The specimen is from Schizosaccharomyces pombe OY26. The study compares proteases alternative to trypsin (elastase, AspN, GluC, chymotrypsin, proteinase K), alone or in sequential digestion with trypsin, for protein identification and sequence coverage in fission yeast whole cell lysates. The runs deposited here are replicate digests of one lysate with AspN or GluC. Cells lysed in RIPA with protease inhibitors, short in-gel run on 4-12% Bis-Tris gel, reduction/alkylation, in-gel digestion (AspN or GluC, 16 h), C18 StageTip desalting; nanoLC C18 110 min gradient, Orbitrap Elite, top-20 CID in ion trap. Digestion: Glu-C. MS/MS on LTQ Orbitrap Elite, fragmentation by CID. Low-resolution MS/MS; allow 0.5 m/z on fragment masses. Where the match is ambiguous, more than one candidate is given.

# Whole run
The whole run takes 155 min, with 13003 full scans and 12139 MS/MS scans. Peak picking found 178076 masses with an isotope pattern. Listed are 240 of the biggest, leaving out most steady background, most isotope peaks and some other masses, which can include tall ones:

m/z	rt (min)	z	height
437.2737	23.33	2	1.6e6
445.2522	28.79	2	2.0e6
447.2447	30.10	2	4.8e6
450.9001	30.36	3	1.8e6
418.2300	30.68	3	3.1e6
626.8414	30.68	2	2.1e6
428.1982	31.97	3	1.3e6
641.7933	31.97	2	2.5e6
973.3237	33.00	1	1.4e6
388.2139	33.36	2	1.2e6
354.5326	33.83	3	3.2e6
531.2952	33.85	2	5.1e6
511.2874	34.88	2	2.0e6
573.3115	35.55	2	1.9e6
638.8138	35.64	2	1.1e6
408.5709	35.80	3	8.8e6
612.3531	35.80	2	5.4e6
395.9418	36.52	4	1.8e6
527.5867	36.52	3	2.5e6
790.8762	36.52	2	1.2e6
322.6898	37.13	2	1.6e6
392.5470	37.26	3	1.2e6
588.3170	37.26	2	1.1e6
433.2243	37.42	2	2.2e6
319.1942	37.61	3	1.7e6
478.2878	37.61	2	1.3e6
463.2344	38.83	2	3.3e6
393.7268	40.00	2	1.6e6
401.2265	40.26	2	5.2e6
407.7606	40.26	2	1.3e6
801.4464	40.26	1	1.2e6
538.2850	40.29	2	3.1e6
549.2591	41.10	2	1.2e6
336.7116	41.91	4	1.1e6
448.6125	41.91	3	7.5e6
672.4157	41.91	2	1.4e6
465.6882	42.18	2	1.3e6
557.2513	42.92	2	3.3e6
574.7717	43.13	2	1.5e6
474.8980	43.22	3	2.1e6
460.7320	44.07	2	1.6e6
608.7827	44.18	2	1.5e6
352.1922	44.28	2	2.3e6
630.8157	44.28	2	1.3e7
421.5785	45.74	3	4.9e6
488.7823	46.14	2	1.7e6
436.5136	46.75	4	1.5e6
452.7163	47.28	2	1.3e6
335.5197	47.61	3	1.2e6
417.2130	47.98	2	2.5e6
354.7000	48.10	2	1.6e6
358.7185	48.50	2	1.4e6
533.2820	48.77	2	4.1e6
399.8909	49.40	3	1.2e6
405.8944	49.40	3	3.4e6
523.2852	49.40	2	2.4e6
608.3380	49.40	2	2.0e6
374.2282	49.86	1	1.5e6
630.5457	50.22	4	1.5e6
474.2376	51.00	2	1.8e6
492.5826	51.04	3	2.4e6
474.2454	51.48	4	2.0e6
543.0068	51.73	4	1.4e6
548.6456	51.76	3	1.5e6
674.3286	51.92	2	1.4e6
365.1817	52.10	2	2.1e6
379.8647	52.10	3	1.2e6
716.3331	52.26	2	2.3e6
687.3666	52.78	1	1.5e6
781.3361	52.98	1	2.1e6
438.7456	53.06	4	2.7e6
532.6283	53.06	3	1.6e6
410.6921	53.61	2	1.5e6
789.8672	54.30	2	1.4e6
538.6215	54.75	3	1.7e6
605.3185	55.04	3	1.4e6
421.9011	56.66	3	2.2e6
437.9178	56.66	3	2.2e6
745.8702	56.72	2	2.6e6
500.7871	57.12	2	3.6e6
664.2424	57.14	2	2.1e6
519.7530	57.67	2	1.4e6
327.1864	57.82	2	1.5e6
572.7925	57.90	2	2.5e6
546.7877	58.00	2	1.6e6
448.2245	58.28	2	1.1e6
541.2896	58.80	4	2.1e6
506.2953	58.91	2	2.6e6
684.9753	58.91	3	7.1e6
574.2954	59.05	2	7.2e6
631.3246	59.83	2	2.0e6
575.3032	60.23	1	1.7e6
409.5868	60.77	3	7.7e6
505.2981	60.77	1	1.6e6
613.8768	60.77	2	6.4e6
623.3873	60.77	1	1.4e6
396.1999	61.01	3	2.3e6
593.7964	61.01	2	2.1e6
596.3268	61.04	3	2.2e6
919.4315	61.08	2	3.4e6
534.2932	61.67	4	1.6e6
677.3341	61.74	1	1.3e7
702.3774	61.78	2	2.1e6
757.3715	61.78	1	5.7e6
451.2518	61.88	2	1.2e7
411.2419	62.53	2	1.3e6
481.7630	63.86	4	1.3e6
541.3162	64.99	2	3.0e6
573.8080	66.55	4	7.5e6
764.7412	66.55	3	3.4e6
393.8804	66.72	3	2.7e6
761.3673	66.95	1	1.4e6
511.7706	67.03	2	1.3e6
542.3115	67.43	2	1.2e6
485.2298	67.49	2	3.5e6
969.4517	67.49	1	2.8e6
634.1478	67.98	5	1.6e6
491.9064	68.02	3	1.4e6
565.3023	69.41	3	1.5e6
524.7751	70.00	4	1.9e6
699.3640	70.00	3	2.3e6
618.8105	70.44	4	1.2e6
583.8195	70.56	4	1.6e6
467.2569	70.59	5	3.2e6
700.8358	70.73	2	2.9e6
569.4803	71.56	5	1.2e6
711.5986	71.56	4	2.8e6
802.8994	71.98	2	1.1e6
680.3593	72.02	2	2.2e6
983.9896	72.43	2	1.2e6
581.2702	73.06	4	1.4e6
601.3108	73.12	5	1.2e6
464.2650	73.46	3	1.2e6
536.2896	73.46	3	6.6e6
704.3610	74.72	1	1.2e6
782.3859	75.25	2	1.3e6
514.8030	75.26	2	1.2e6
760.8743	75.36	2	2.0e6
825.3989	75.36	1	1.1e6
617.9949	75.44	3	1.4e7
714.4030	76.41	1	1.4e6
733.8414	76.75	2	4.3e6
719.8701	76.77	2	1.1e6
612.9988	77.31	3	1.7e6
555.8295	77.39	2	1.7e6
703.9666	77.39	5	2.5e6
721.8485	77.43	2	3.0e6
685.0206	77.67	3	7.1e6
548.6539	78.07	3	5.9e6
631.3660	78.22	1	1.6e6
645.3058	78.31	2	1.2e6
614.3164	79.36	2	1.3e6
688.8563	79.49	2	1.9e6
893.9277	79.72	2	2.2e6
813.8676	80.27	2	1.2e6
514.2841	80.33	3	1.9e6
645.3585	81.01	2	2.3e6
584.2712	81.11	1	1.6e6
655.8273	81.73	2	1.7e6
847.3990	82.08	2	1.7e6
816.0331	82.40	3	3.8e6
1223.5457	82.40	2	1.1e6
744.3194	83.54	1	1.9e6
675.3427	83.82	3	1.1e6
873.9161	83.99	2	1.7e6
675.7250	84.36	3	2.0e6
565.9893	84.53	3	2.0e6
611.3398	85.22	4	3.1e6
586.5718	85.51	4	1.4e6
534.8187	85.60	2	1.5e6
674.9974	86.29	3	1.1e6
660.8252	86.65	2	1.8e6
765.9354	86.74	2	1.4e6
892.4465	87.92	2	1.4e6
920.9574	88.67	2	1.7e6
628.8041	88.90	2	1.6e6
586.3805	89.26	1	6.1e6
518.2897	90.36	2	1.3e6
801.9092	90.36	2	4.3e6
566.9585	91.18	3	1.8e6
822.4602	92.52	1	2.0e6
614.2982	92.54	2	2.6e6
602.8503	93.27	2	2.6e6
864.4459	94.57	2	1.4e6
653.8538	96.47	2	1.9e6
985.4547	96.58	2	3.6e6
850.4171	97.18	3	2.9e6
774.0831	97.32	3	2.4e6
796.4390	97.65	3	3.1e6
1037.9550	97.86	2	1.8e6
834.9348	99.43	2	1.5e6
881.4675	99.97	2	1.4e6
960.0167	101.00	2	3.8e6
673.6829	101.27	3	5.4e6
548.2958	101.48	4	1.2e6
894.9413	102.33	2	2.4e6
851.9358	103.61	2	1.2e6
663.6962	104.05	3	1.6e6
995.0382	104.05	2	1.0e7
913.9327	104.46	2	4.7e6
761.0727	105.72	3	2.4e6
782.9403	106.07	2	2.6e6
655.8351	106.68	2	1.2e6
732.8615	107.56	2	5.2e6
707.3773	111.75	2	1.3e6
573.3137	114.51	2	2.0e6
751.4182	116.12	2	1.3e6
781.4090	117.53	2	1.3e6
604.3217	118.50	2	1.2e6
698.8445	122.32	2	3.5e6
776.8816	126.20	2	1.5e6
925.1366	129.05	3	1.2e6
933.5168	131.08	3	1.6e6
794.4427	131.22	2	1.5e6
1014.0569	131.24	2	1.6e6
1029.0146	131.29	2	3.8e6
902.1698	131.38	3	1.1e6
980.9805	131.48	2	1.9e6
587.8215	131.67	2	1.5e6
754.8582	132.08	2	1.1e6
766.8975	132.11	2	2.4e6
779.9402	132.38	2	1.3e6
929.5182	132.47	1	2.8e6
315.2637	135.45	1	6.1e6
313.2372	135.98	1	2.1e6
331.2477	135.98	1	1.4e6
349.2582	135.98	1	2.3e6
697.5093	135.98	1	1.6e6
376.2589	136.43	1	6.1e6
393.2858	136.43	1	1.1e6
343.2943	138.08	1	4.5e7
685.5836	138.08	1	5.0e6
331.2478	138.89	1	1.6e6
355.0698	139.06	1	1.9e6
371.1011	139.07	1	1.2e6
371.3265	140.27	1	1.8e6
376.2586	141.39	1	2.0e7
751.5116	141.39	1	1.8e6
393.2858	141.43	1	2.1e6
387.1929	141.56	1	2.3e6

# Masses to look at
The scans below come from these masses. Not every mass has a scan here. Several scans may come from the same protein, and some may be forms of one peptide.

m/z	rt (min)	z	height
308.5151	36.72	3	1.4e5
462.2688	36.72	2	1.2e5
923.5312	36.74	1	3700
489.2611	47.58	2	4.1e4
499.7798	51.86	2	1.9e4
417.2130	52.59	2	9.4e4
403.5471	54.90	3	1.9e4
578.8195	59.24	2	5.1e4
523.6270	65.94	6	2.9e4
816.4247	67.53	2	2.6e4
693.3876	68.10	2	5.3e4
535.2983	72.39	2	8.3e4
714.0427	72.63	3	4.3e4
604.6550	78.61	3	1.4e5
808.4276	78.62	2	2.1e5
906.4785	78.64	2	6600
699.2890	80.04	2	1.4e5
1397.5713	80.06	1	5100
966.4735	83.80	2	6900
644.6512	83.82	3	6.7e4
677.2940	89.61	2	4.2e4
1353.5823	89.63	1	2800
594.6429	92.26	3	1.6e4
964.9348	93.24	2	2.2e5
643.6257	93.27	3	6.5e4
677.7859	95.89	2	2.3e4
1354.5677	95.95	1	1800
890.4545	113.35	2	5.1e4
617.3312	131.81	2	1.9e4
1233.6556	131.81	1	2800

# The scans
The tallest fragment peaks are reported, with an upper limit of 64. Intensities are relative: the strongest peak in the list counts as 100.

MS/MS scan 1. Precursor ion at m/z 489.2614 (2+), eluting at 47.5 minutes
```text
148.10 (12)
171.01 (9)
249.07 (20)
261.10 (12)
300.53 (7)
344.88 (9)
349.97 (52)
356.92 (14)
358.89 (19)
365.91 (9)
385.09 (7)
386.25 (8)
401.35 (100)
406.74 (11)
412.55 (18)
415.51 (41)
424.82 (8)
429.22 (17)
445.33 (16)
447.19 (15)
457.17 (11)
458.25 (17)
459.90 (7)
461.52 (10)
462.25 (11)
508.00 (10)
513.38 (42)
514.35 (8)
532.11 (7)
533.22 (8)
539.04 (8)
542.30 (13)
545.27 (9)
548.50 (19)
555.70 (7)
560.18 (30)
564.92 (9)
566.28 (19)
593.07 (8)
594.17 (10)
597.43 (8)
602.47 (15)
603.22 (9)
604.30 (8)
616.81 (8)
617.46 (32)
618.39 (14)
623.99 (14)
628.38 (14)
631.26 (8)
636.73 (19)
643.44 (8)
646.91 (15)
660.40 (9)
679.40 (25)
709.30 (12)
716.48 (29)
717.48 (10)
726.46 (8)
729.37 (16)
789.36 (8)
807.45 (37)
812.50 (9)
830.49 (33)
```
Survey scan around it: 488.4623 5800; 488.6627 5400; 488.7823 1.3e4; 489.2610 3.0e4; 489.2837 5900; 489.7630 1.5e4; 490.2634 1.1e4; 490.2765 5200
First choice: AVKLTDTTE, confident, 99%
Interpreted peaks: {"148.10": "y1", "171.01": "b2", "249.07": "y2", "349.97": "y3", "513.38": "b5", "514.35": "b5 iso1", "566.28": "y5", "628.38": "b6", "679.40": "y6", "729.37": "b7", "807.45": "y7", "812.50": "b8-H2O", "830.49": "b8"}

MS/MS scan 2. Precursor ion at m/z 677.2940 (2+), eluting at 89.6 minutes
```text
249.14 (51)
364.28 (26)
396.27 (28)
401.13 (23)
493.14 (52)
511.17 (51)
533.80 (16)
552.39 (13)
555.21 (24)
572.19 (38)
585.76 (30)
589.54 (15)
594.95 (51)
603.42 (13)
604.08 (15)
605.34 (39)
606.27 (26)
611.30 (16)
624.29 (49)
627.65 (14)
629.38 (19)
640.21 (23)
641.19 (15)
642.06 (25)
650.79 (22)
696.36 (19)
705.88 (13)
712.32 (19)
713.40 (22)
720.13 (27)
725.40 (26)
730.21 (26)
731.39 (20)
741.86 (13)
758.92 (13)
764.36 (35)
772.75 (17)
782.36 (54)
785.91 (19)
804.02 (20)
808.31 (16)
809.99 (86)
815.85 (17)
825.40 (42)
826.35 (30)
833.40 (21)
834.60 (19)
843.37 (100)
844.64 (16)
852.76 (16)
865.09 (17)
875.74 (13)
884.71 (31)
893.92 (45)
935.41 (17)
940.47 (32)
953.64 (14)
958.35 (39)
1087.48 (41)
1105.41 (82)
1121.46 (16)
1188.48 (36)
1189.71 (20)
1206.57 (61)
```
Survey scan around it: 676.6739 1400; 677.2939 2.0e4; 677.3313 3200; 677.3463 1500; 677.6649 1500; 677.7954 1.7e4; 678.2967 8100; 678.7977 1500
First choice: VDADGNGTIDFTE, confident, 99%
Interpreted peaks: {"249.14": "y2", "396.27": "y3", "401.13": "b4", "511.17": "y4", "555.21": "b6-NH3", "572.19": "b6", "611.30": "b7-H2O", "624.29": "y5", "629.38": "b7", "712.32": "b8-H2O", "725.40": "y6", "730.21": "b8", "782.36": "y7", "825.40": "b9-H2O", "843.37": "b9", "935.41": "y9-H2O", "958.35": "b10", "1087.48": "b11-H2O", "1105.41": "b11", "1121.46": "y11-H2O", "1188.48": "b12-H2O", "1206.57": "b12"}

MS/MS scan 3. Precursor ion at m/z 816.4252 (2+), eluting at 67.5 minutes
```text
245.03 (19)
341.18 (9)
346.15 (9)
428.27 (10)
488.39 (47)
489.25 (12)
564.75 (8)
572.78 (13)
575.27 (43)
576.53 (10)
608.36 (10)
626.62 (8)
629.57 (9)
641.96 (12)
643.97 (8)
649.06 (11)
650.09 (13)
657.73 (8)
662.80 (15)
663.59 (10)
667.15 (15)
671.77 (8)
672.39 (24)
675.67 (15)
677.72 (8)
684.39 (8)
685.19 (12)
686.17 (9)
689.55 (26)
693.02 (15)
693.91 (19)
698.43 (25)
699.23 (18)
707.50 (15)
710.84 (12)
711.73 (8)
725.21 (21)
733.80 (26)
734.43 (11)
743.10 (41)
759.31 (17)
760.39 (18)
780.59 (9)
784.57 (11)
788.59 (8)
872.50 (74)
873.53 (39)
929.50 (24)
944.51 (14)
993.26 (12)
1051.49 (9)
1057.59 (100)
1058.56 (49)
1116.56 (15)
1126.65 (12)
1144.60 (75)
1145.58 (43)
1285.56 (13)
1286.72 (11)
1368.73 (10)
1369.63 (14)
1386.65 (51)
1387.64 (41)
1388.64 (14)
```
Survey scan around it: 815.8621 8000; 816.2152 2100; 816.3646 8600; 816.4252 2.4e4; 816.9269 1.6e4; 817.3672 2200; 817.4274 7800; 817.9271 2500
First choice: LGVVM[+15.9949]RSLGQSPTAAE, confident, 99%
Interpreted peaks: {"341.18": "a4", "488.39": "y5", "489.25": "y5 iso1", "572.78": "b11²⁺", "575.27": "y6", "672.39": "b6", "707.50": "b14²⁺", "743.10": "b15²⁺", "759.31": "b7", "760.39": "y8", "872.50": "b8", "929.50": "b9", "1057.59": "b10", "1058.56": "b10 iso1", "1116.56": "y11", "1126.65": "b11-H2O", "1144.60": "b11", "1145.58": "b11 iso1"}

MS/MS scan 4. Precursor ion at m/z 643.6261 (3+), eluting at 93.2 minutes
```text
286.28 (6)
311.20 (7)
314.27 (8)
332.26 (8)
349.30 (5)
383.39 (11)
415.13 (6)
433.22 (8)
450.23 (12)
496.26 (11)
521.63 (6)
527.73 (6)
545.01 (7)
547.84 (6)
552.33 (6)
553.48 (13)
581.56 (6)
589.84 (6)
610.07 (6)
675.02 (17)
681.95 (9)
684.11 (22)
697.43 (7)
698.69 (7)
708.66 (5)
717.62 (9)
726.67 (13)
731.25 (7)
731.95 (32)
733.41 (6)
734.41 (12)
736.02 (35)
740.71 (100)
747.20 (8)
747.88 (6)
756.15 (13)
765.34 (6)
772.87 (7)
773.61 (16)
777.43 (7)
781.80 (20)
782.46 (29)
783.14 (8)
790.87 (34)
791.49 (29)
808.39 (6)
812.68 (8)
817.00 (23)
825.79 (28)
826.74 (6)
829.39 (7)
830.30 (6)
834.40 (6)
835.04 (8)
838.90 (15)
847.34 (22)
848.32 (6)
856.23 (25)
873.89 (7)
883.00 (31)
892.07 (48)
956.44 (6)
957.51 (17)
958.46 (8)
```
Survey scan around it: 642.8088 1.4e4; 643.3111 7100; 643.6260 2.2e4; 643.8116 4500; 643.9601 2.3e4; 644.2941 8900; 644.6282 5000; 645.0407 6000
First choice: AFSLFDRDQDGNITSNE, confident, 99%
Interpreted peaks: {"349.30": "y3", "433.22": "y4-NH3", "450.23": "y4", "675.02": "b12-H2O²⁺", "684.11": "b12²⁺", "734.41": "y7", "740.71": "b13²⁺", "756.15": "y13²⁺", "790.87": "b14²⁺", "812.68": "y14²⁺", "834.40": "b15²⁺", "856.23": "y15²⁺"}

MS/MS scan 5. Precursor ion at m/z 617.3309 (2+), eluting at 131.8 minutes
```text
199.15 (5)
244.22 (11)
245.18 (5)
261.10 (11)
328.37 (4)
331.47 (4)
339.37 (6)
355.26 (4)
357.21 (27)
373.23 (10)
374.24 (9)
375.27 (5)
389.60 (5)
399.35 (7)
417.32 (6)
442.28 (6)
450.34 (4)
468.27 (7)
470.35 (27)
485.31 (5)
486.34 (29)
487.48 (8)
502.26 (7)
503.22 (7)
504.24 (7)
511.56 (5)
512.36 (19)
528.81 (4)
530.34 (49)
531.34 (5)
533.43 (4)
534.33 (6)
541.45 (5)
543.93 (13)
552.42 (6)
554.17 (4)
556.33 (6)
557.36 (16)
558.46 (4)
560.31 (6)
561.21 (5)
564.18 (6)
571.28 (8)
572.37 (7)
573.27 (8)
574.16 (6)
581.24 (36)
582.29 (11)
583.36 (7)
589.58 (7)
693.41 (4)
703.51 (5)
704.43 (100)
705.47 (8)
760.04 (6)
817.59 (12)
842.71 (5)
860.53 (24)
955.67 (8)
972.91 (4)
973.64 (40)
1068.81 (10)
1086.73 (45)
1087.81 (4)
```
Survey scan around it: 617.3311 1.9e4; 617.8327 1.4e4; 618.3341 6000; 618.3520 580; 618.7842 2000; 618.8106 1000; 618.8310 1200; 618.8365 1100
First choice: MTALLSGWLIE, confident, 98%
Interpreted peaks: {"244.22": "y2-NH3", "261.10": "y2", "357.21": "y3-NH3", "399.35": "b4-H2O", "417.32": "b4", "512.36": "b5-H2O", "530.34": "b5", "531.34": "b5 iso1", "560.31": "y4", "704.43": "y6", "705.47": "y6 iso1", "817.59": "y7", "860.53": "b8", "955.67": "b9-H2O", "973.64": "b9", "1068.81": "b10-H2O", "1086.73": "b10", "1087.81": "b10 iso1"}

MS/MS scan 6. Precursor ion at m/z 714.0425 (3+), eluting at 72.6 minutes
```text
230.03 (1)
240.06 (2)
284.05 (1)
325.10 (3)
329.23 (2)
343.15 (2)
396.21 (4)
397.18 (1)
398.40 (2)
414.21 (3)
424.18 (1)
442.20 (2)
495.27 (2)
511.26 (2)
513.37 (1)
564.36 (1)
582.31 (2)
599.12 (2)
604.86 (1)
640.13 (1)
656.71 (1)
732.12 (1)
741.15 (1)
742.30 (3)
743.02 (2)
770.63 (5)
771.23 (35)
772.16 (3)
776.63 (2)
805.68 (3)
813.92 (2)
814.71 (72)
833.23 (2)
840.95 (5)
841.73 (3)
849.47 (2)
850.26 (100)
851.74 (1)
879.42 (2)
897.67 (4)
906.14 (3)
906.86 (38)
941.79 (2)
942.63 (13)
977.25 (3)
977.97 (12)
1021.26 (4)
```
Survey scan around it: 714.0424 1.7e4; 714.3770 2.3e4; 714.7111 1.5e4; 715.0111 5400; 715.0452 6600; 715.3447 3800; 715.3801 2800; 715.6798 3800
First choice: VSAALASGNYDIVSSKKSTIE, confident, 99%
Interpreted peaks: {"240.06": "b3-H2O", "742.30": "y13²⁺", "771.23": "y14²⁺ or b9", "814.71": "y15²⁺", "840.95": "y16-H2O²⁺", "850.26": "y16²⁺", "897.67": "y17-H2O²⁺", "906.86": "y17²⁺", "977.97": "y19²⁺", "1021.26": "y20²⁺"}

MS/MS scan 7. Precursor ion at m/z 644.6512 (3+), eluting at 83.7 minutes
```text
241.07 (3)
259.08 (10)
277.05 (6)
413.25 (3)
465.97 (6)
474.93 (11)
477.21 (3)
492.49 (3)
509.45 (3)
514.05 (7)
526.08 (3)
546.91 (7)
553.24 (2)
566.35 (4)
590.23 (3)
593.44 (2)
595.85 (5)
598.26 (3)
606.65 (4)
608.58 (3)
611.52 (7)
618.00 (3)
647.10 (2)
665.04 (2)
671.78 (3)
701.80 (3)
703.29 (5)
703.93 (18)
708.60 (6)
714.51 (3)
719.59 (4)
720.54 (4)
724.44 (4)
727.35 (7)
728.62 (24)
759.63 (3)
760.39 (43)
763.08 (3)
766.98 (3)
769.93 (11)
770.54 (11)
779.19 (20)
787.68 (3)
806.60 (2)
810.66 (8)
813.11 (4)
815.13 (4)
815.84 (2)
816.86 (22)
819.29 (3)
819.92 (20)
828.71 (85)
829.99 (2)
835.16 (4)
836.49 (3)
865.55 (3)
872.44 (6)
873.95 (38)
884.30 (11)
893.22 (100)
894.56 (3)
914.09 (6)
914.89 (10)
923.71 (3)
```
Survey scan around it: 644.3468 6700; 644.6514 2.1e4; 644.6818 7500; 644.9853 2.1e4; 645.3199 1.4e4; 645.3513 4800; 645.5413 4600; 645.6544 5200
First choice: AFKVFDKDGNGYITVEE, confident, 99%
Interpreted peaks: {"593.44": "b5", "708.60": "b6", "728.62": "b13²⁺", "769.93": "b14-H2O²⁺", "779.19": "b14²⁺", "810.66": "y7", "828.71": "b15²⁺", "836.49": "b7", "884.30": "b16-H2O²⁺", "893.22": "b16²⁺"}

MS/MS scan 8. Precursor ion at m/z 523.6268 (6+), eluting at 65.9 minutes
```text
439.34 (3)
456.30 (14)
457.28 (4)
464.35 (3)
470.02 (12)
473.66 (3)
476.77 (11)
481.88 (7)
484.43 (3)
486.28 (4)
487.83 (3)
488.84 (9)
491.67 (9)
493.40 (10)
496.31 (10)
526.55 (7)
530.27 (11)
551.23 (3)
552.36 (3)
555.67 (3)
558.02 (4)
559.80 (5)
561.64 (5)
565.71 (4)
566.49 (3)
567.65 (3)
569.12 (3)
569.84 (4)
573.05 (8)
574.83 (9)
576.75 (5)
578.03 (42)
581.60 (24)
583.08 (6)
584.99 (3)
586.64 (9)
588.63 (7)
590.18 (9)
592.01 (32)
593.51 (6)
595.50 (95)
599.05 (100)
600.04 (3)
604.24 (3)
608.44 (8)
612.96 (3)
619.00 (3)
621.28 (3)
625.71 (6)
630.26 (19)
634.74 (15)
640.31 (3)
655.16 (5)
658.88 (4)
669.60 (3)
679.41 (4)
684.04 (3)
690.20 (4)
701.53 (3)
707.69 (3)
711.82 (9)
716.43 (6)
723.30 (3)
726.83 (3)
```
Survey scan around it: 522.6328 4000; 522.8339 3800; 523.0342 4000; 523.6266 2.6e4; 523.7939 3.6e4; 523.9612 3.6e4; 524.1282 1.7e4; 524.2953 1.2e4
First choice: not identified

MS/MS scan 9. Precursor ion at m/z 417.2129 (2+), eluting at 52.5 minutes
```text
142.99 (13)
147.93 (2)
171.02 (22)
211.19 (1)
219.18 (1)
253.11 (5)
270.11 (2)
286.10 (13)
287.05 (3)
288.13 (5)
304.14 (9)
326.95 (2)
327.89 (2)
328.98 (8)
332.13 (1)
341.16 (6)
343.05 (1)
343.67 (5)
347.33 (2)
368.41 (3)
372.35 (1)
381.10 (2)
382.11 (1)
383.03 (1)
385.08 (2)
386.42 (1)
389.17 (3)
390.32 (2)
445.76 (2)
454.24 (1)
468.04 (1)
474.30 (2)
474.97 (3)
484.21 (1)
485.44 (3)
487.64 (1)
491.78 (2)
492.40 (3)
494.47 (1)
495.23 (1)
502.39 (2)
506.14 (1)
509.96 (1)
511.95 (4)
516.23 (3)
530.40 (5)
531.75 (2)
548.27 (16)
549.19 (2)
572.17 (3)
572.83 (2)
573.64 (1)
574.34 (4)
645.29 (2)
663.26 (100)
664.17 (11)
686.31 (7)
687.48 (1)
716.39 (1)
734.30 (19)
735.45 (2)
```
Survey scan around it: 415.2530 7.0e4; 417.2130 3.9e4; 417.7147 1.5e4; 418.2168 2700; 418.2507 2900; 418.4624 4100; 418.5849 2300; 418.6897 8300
First choice: VADMIRE, confident, 99%
Interpreted peaks: {"142.99": "a2", "147.93": "y1", "171.02": "b2", "286.10": "b3", "304.14": "y2", "389.17": "a4", "548.27": "y4", "549.19": "y4 iso1", "645.29": "y5-H2O", "663.26": "y5", "664.17": "y5 iso1", "686.31": "b6", "687.48": "b6 iso1", "734.30": "y6", "735.45": "y6 iso1"}

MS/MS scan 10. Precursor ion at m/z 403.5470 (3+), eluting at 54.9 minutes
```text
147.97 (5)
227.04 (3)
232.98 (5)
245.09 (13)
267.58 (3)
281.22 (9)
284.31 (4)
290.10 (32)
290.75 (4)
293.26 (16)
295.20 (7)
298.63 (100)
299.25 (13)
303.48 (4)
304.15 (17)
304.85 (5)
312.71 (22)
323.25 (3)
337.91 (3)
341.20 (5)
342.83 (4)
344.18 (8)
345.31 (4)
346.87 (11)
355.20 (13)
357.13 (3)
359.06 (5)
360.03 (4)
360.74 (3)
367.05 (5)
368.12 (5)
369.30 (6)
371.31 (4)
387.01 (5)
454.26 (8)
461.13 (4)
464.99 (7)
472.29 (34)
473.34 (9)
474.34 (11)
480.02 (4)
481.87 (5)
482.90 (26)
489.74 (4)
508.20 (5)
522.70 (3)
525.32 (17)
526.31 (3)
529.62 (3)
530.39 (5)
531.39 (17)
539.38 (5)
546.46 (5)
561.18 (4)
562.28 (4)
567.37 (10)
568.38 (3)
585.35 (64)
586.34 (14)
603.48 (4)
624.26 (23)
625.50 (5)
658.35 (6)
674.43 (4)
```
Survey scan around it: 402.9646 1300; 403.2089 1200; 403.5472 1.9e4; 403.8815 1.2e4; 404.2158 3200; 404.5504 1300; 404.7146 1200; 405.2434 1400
First choice: SAHDNVLKVPE, confident, 99%
Interpreted peaks: {"147.97": "y1", "245.09": "y2", "293.26": "y5²⁺", "312.71": "b6²⁺", "344.18": "y3", "454.26": "y4-H2O", "472.29": "y4", "473.34": "y4 iso1", "482.90": "b9²⁺", "525.32": "b5", "526.31": "b5 iso1", "531.39": "b10²⁺", "567.37": "y5-H2O", "585.35": "y5", "586.34": "y5 iso1", "624.26": "b6"}

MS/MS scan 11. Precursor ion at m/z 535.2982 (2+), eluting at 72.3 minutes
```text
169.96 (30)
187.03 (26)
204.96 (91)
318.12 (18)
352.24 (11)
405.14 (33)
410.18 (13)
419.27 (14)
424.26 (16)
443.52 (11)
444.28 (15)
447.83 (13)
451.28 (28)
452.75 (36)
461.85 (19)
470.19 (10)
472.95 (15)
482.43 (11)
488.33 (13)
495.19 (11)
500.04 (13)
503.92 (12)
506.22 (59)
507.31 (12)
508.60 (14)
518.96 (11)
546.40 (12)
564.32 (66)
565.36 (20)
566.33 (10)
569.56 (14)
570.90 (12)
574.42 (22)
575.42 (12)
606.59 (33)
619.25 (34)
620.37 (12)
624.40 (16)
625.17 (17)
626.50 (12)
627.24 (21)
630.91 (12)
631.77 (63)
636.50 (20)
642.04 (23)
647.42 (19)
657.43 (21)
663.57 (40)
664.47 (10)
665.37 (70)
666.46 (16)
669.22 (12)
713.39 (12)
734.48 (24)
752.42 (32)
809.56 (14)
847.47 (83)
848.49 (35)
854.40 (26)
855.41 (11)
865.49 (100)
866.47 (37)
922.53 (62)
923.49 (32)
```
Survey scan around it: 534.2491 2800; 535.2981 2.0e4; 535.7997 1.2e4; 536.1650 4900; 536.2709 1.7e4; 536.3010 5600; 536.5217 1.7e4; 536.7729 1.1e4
First choice: LTHVLTSLGE, confident, 99%
Interpreted peaks: {"187.03": "a2 or y2-H2O", "204.96": "y2", "318.12": "y3", "352.24": "b3", "405.14": "y4", "451.28": "b4", "506.22": "y5", "507.31": "y5 iso1", "546.40": "b5-H2O", "564.32": "b5", "565.36": "b5 iso1", "619.25": "y6", "620.37": "y6 iso1", "647.42": "b6-H2O", "665.37": "b6", "666.46": "b6 iso1", "734.48": "b7-H2O", "752.42": "b7", "847.47": "b8-H2O", "848.49": "b8-H2O iso1", "855.41": "y8", "865.49": "b8", "866.47": "b8 iso1", "922.53": "b9", "923.49": "b9 iso1"}

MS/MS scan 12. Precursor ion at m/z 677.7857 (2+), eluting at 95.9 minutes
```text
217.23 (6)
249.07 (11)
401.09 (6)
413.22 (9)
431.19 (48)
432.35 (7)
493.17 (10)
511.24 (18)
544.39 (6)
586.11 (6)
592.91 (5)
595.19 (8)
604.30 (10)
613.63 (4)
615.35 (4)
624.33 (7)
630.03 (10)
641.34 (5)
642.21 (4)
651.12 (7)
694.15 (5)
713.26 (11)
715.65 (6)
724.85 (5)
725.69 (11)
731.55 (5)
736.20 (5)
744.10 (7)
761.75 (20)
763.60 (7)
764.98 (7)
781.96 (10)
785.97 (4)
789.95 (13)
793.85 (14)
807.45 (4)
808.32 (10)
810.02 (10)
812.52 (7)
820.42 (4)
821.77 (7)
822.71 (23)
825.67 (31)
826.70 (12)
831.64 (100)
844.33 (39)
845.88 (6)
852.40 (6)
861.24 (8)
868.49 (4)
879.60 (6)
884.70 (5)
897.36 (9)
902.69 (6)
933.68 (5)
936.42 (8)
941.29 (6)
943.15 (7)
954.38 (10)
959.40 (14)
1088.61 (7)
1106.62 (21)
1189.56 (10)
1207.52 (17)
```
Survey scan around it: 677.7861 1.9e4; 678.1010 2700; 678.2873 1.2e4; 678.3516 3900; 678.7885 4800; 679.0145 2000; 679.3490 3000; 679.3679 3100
Compared with scan 2, the neutral mass is about 0.98 Da heavier. Recurring here: that scan's b4, y2, y4 and y5.
First choice: VDADGN[+0.9840]GTIDFTE, probable, 95%
Interpreted peaks: {"249.07": "y2", "401.09": "b4", "493.17": "y4-H2O", "511.24": "y4", "624.33": "y5", "713.26": "b8-H2O", "844.33": "b9", "897.36": "y8", "936.42": "y9-H2O", "941.29": "b10-H2O", "954.38": "y9", "959.40": "b10", "1189.56": "b12-H2O", "1207.52": "b12"}

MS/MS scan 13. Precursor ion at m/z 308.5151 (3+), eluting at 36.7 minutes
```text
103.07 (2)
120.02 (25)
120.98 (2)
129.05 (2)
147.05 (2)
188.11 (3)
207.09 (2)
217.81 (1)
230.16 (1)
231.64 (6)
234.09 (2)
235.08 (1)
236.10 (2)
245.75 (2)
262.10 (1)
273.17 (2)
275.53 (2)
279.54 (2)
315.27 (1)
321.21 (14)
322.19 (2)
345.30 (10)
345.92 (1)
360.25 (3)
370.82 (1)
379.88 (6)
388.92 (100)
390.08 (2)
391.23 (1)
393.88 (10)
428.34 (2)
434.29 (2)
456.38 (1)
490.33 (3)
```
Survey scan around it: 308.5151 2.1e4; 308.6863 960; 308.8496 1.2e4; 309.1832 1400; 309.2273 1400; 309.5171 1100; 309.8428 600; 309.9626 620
First choice: FSRVISSK, confident, 99%
Interpreted peaks: {"120.02": "immonium F", "207.09": "a2", "321.21": "y3", "345.30": "y6²⁺", "388.92": "y7²⁺", "434.29": "y4", "490.33": "b4"}

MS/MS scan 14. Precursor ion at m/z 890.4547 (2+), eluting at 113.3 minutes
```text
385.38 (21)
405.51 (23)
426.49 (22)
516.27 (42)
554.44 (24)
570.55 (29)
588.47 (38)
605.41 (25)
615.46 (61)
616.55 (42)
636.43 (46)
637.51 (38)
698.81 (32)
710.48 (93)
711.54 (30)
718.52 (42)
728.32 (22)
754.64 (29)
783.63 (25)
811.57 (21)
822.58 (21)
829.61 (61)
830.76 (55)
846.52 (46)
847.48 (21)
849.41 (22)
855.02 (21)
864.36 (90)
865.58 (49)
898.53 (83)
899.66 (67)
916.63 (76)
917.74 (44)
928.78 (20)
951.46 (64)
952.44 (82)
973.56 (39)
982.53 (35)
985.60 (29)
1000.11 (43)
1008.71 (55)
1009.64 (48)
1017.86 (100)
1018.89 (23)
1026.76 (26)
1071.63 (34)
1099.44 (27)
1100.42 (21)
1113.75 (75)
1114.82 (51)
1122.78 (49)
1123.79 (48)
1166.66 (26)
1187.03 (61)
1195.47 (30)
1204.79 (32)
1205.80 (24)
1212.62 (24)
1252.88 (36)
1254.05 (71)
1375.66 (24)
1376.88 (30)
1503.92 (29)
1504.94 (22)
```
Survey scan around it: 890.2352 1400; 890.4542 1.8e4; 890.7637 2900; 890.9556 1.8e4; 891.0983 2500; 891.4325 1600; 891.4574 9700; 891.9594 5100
First choice: [+42.0106]-SSSVLVLTSPGFASKEE, confident, 99%
Interpreted peaks: {"385.38": "b4-H2O", "516.27": "b5", "615.46": "b6", "710.48": "y6", "711.54": "y6 iso1", "811.57": "b8-H2O", "829.61": "b8", "864.36": "y8", "916.63": "b9", "917.74": "b9 iso1", "951.46": "y9", "1503.92": "b15", "1504.94": "b15 iso1"}

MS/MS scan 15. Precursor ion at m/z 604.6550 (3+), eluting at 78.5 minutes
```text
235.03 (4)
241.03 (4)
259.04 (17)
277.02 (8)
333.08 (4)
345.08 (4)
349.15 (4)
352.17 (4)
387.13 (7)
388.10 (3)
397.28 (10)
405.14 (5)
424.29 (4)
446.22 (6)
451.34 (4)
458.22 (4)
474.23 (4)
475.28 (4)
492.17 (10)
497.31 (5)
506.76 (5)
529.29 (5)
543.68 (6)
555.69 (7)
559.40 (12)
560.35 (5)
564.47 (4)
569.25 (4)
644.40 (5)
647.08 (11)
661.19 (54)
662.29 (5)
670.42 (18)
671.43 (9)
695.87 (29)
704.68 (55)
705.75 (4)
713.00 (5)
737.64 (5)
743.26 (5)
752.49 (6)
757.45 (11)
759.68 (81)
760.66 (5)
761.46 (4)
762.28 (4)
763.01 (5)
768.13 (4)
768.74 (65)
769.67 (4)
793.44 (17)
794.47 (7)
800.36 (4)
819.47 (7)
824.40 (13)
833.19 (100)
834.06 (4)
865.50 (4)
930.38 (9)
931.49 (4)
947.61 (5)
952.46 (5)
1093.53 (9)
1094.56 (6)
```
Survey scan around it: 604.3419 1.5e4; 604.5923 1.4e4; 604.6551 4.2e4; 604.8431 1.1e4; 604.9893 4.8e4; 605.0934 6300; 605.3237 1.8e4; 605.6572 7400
Compared with scan 11, the neutral mass is about 742.36 Da heavier. Recurring here: that scan's b3, b4, b5, b7 and b8.
First choice: LTHVLTSLGERLSQEE, confident, 99%
Interpreted peaks: {"259.04": "y2-H2O", "277.02": "y2", "352.17": "b3", "387.13": "y3-H2O", "405.14": "y3", "451.34": "b4", "492.17": "y4", "564.47": "b5", "661.19": "b12²⁺", "695.87": "b13-NH3²⁺ or b13-H2O²⁺", "704.68": "b13²⁺", "752.49": "b7", "759.68": "b14-H2O²⁺", "768.74": "b14²⁺", "824.40": "b15-NH3²⁺ or b15-H2O²⁺", "833.19": "b15²⁺", "865.50": "b8", "930.38": "y8-NH3", "931.49": "y8-NH3 iso1"}

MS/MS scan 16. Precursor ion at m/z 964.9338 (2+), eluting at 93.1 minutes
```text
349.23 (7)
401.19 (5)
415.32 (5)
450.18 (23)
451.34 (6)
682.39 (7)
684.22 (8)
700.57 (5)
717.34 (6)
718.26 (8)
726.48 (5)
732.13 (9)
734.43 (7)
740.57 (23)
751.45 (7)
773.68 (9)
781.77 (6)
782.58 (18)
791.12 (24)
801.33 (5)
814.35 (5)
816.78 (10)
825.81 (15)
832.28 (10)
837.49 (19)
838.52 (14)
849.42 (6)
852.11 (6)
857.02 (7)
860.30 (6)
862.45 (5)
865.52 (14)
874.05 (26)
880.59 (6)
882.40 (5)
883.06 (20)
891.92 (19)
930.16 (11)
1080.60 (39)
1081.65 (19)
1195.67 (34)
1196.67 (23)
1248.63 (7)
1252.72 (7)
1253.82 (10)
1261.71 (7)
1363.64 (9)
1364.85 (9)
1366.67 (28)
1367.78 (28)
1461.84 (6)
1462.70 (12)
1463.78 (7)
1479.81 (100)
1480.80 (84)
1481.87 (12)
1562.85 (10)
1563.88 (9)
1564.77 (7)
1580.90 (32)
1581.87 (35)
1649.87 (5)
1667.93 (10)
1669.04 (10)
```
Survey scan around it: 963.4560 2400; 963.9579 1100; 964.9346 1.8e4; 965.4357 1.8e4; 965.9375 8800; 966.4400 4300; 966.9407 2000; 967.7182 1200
Same neutral mass as scan 4, in a different charge state and at about the same time. Recurring here: scan 4's b12²⁺, b13²⁺, b14²⁺, y3, y4 and y7.
First choice: AFSLFDRDQDGNITSNE, confident, 99%
Interpreted peaks: {"349.23": "y3", "401.19": "b4-H2O", "450.18": "y4", "451.34": "y4 iso1", "682.39": "y12²⁺", "684.22": "b12²⁺", "717.34": "y7-NH3", "734.43": "y7", "740.57": "b13²⁺", "791.12": "b14²⁺", "832.28": "y8-NH3", "837.49": "b7", "849.42": "y8", "1080.60": "b9", "1081.65": "b9 iso1", "1195.67": "b10", "1196.67": "b10 iso1", "1248.63": "y11", "1252.72": "b11", "1363.64": "y12", "1366.67": "b12", "1367.78": "b12 iso1", "1461.84": "b13-H2O", "1462.70": "b13-NH3", "1463.78": "b13-NH3 iso1", "1479.81": "b13", "1480.80": "b13 iso1", "1562.85": "b14-H2O", "1563.88": "b14-H2O iso1", "1580.90": "b14", "1581.87": "b14 iso1", "1649.87": "b15-H2O", "1667.93": "b15", "1669.04": "b15 iso1"}

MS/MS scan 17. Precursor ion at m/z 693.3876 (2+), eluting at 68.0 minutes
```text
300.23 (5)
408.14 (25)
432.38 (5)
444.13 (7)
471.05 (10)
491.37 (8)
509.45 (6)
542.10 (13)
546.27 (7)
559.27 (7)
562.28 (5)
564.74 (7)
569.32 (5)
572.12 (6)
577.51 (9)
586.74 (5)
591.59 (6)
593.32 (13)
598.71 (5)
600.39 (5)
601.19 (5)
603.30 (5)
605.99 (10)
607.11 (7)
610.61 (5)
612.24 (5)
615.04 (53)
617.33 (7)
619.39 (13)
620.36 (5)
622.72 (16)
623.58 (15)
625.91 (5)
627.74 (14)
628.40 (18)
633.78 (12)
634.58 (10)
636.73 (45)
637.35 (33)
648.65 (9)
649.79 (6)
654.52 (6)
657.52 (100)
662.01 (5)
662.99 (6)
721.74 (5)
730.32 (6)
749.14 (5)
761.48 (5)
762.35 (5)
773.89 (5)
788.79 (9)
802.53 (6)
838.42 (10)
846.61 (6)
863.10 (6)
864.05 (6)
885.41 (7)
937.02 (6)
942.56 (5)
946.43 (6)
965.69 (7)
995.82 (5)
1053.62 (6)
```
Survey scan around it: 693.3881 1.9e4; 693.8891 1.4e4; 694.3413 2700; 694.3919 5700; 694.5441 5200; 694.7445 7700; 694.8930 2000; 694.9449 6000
First choice: unidentified

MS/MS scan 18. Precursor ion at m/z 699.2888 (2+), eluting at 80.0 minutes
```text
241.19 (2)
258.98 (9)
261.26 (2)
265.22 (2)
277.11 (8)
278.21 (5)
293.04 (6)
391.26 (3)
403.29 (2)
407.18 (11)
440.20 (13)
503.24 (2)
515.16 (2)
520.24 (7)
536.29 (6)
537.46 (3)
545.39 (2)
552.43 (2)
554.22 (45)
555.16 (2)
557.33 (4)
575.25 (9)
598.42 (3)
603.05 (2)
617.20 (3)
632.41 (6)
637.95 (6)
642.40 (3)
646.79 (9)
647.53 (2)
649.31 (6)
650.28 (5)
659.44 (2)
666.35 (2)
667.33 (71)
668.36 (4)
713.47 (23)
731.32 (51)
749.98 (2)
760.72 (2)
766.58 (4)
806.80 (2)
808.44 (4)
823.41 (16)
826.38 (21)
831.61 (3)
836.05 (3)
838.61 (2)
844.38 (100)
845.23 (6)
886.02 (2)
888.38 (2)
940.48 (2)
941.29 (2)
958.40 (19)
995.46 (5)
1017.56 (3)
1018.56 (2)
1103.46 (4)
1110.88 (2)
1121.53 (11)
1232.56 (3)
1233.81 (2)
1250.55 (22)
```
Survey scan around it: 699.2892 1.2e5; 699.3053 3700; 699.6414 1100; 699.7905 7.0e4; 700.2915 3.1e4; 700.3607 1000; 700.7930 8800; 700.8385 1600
First choice: ADTDGDGVINYEE, confident, 99%
Interpreted peaks: {"277.11": "y2", "440.20": "y3", "536.29": "y4-H2O", "537.46": "y4-H2O iso1", "554.22": "y4", "555.16": "y4 iso1", "557.33": "b6-H2O", "575.25": "b6", "649.31": "y5-H2O", "667.33": "y5", "668.36": "y5 iso1", "731.32": "b8", "823.41": "y7", "826.38": "b9-H2O", "844.38": "b9", "845.23": "b9 iso1", "940.48": "b10-H2O", "958.40": "b10", "995.46": "y9", "1103.46": "b11-H2O", "1121.53": "b11", "1232.56": "b12-H2O", "1250.55": "b12"}

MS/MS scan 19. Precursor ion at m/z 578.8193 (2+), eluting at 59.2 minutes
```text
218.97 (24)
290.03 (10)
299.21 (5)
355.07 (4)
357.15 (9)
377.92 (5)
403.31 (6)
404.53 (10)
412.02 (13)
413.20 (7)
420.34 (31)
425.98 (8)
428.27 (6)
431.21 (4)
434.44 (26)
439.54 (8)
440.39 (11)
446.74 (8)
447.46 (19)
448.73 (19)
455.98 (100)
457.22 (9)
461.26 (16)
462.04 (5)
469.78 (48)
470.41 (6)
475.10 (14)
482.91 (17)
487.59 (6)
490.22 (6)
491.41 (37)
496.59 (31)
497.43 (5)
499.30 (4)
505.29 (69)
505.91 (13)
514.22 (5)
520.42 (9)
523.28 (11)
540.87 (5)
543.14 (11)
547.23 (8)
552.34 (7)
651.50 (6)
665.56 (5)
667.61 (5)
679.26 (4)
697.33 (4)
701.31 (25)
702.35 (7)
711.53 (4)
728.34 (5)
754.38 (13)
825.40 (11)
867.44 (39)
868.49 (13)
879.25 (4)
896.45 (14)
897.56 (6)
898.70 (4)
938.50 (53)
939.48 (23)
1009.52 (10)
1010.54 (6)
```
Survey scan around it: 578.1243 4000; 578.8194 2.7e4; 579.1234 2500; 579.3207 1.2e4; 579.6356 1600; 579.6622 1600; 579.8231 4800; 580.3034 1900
First choice: LSRVPSNIAAE, confident, 99%
Interpreted peaks: {"218.97": "y2", "290.03": "y3", "357.15": "b3", "403.31": "y4", "428.27": "a4", "434.44": "b8²⁺", "469.78": "b9²⁺ or y9-H2O²⁺", "499.30": "y5-H2O", "505.29": "b10²⁺", "701.31": "y7", "702.35": "y7 iso1", "754.38": "b7", "867.44": "b8", "868.49": "b8 iso1", "938.50": "b9", "1009.52": "b10", "1010.54": "b10 iso1"}

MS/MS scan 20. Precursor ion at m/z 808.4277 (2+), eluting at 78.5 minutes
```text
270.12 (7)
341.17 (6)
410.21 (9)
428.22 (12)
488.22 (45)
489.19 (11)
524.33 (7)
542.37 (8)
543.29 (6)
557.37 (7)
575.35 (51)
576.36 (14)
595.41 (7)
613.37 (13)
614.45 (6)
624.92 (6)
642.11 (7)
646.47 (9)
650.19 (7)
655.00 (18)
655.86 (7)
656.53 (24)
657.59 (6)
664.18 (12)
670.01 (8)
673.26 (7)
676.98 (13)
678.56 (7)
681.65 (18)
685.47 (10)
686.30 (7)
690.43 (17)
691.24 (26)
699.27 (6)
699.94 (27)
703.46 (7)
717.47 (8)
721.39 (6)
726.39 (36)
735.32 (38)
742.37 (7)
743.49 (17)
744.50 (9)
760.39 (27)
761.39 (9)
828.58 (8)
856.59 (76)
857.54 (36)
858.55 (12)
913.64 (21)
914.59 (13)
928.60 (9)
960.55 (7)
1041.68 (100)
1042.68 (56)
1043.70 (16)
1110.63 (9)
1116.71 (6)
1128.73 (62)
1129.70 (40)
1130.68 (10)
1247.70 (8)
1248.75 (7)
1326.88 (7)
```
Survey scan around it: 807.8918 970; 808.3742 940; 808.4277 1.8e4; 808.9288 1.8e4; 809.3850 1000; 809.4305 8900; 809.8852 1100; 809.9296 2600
Compared with scan 3, the neutral mass is about 16.00 Da lighter. The peaks in common include that scan's y5, y6, y8 and y11. Moved by the same mass: that scan's b6 to 656.53, b7 to 743.49, b8 to 856.59, b9 to 913.64, b10 to 1041.68.
First choice: LGVVMRSLGQSPTAAE, confident, 99%
Interpreted peaks: {"270.12": "b3", "488.22": "y5", "489.19": "y5 iso1", "557.37": "y6-H2O", "575.35": "y6", "576.36": "y6 iso1", "613.37": "b12²⁺", "656.53": "b6", "657.59": "b6 iso1", "664.18": "b13²⁺", "685.47": "y7-H2O", "703.46": "y7", "726.39": "b7-NH3", "735.32": "b15²⁺", "742.37": "y8-H2O", "743.49": "b7", "744.50": "b7 iso1", "760.39": "y8", "761.39": "y8 iso1", "828.58": "a8", "856.59": "b8", "857.54": "b8 iso1", "913.64": "b9", "914.59": "b9 iso1", "960.55": "y10", "1041.68": "b10", "1042.68": "b10 iso1", "1110.63": "b11-H2O", "1116.71": "y11", "1128.73": "b11", "1129.70": "b11 iso1", "1247.70": "y12", "1248.75": "y12 iso1", "1326.88": "b13"}

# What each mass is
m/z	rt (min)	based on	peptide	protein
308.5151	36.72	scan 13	FSRVISSK	cam1
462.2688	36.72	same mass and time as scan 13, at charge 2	FSRVISSK	cam1
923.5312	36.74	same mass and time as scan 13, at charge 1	FSRVISSK	cam1
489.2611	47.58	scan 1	AVKLTDTTE	dre2
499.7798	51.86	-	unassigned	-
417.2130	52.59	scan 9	VADMIRE	cam1
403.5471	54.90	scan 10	SAHDNVLKVPE	dre2
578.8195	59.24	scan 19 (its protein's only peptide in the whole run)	LSRVPSNIAAE	SPBC651.09c (rests on one peptide)
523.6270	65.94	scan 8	unassigned	-
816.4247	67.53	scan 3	LGVVM[+15.9949]RSLGQSPTAAE	cam1
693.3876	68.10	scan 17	unassigned	-
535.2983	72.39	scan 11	LTHVLTSLGE	cam1
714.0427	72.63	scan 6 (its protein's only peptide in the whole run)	VSAALASGNYDIVSSKKSTIE	SPBC354.07c (rests on one peptide)
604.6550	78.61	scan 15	LTHVLTSLGERLSQEE	cam1
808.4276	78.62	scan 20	LGVVMRSLGQSPTAAE	cam1
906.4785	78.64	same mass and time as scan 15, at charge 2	LTHVLTSLGERLSQEE	cam1
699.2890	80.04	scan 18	ADTDGDGVINYEE	cam1
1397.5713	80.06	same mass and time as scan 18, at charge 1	ADTDGDGVINYEE	cam1
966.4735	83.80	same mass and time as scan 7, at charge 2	AFKVFDKDGNGYITVEE	cam1
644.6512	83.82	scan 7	AFKVFDKDGNGYITVEE	cam1
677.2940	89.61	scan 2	VDADGNGTIDFTE	cam1
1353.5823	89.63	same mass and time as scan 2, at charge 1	VDADGNGTIDFTE	cam1
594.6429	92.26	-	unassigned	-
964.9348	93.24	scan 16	AFSLFDRDQDGNITSNE	cam1
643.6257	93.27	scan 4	AFSLFDRDQDGNITSNE	cam1
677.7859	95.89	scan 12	VDADGN[+0.9840]GTIDFTE	cam1
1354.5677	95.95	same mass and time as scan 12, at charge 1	VDADGN[+0.9840]GTIDFTE	cam1
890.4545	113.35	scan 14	[+42.0106]-SSSVLVLTSPGFASKEE	dre2
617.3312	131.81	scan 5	MTALLSGWLIE	dre2
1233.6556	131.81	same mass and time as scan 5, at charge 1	MTALLSGWLIE	dre2

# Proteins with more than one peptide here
- Scans 1, 5, 10 and 14: 4 peptides of Fe-S cluster assembly protein dre2 (dre2, O74821). These scans cover residues 2-18, 101-111, 174-184 and 220-228 of its 288 residues.
- Scans 2, 3, 4, 7, 9, 11, 12, 13, 15, 16, 18 and 20: 9 peptides of Calmodulin (cam1, P05933). These scans cover residues 17-49, 57-69 and 90-150 of its 150 residues.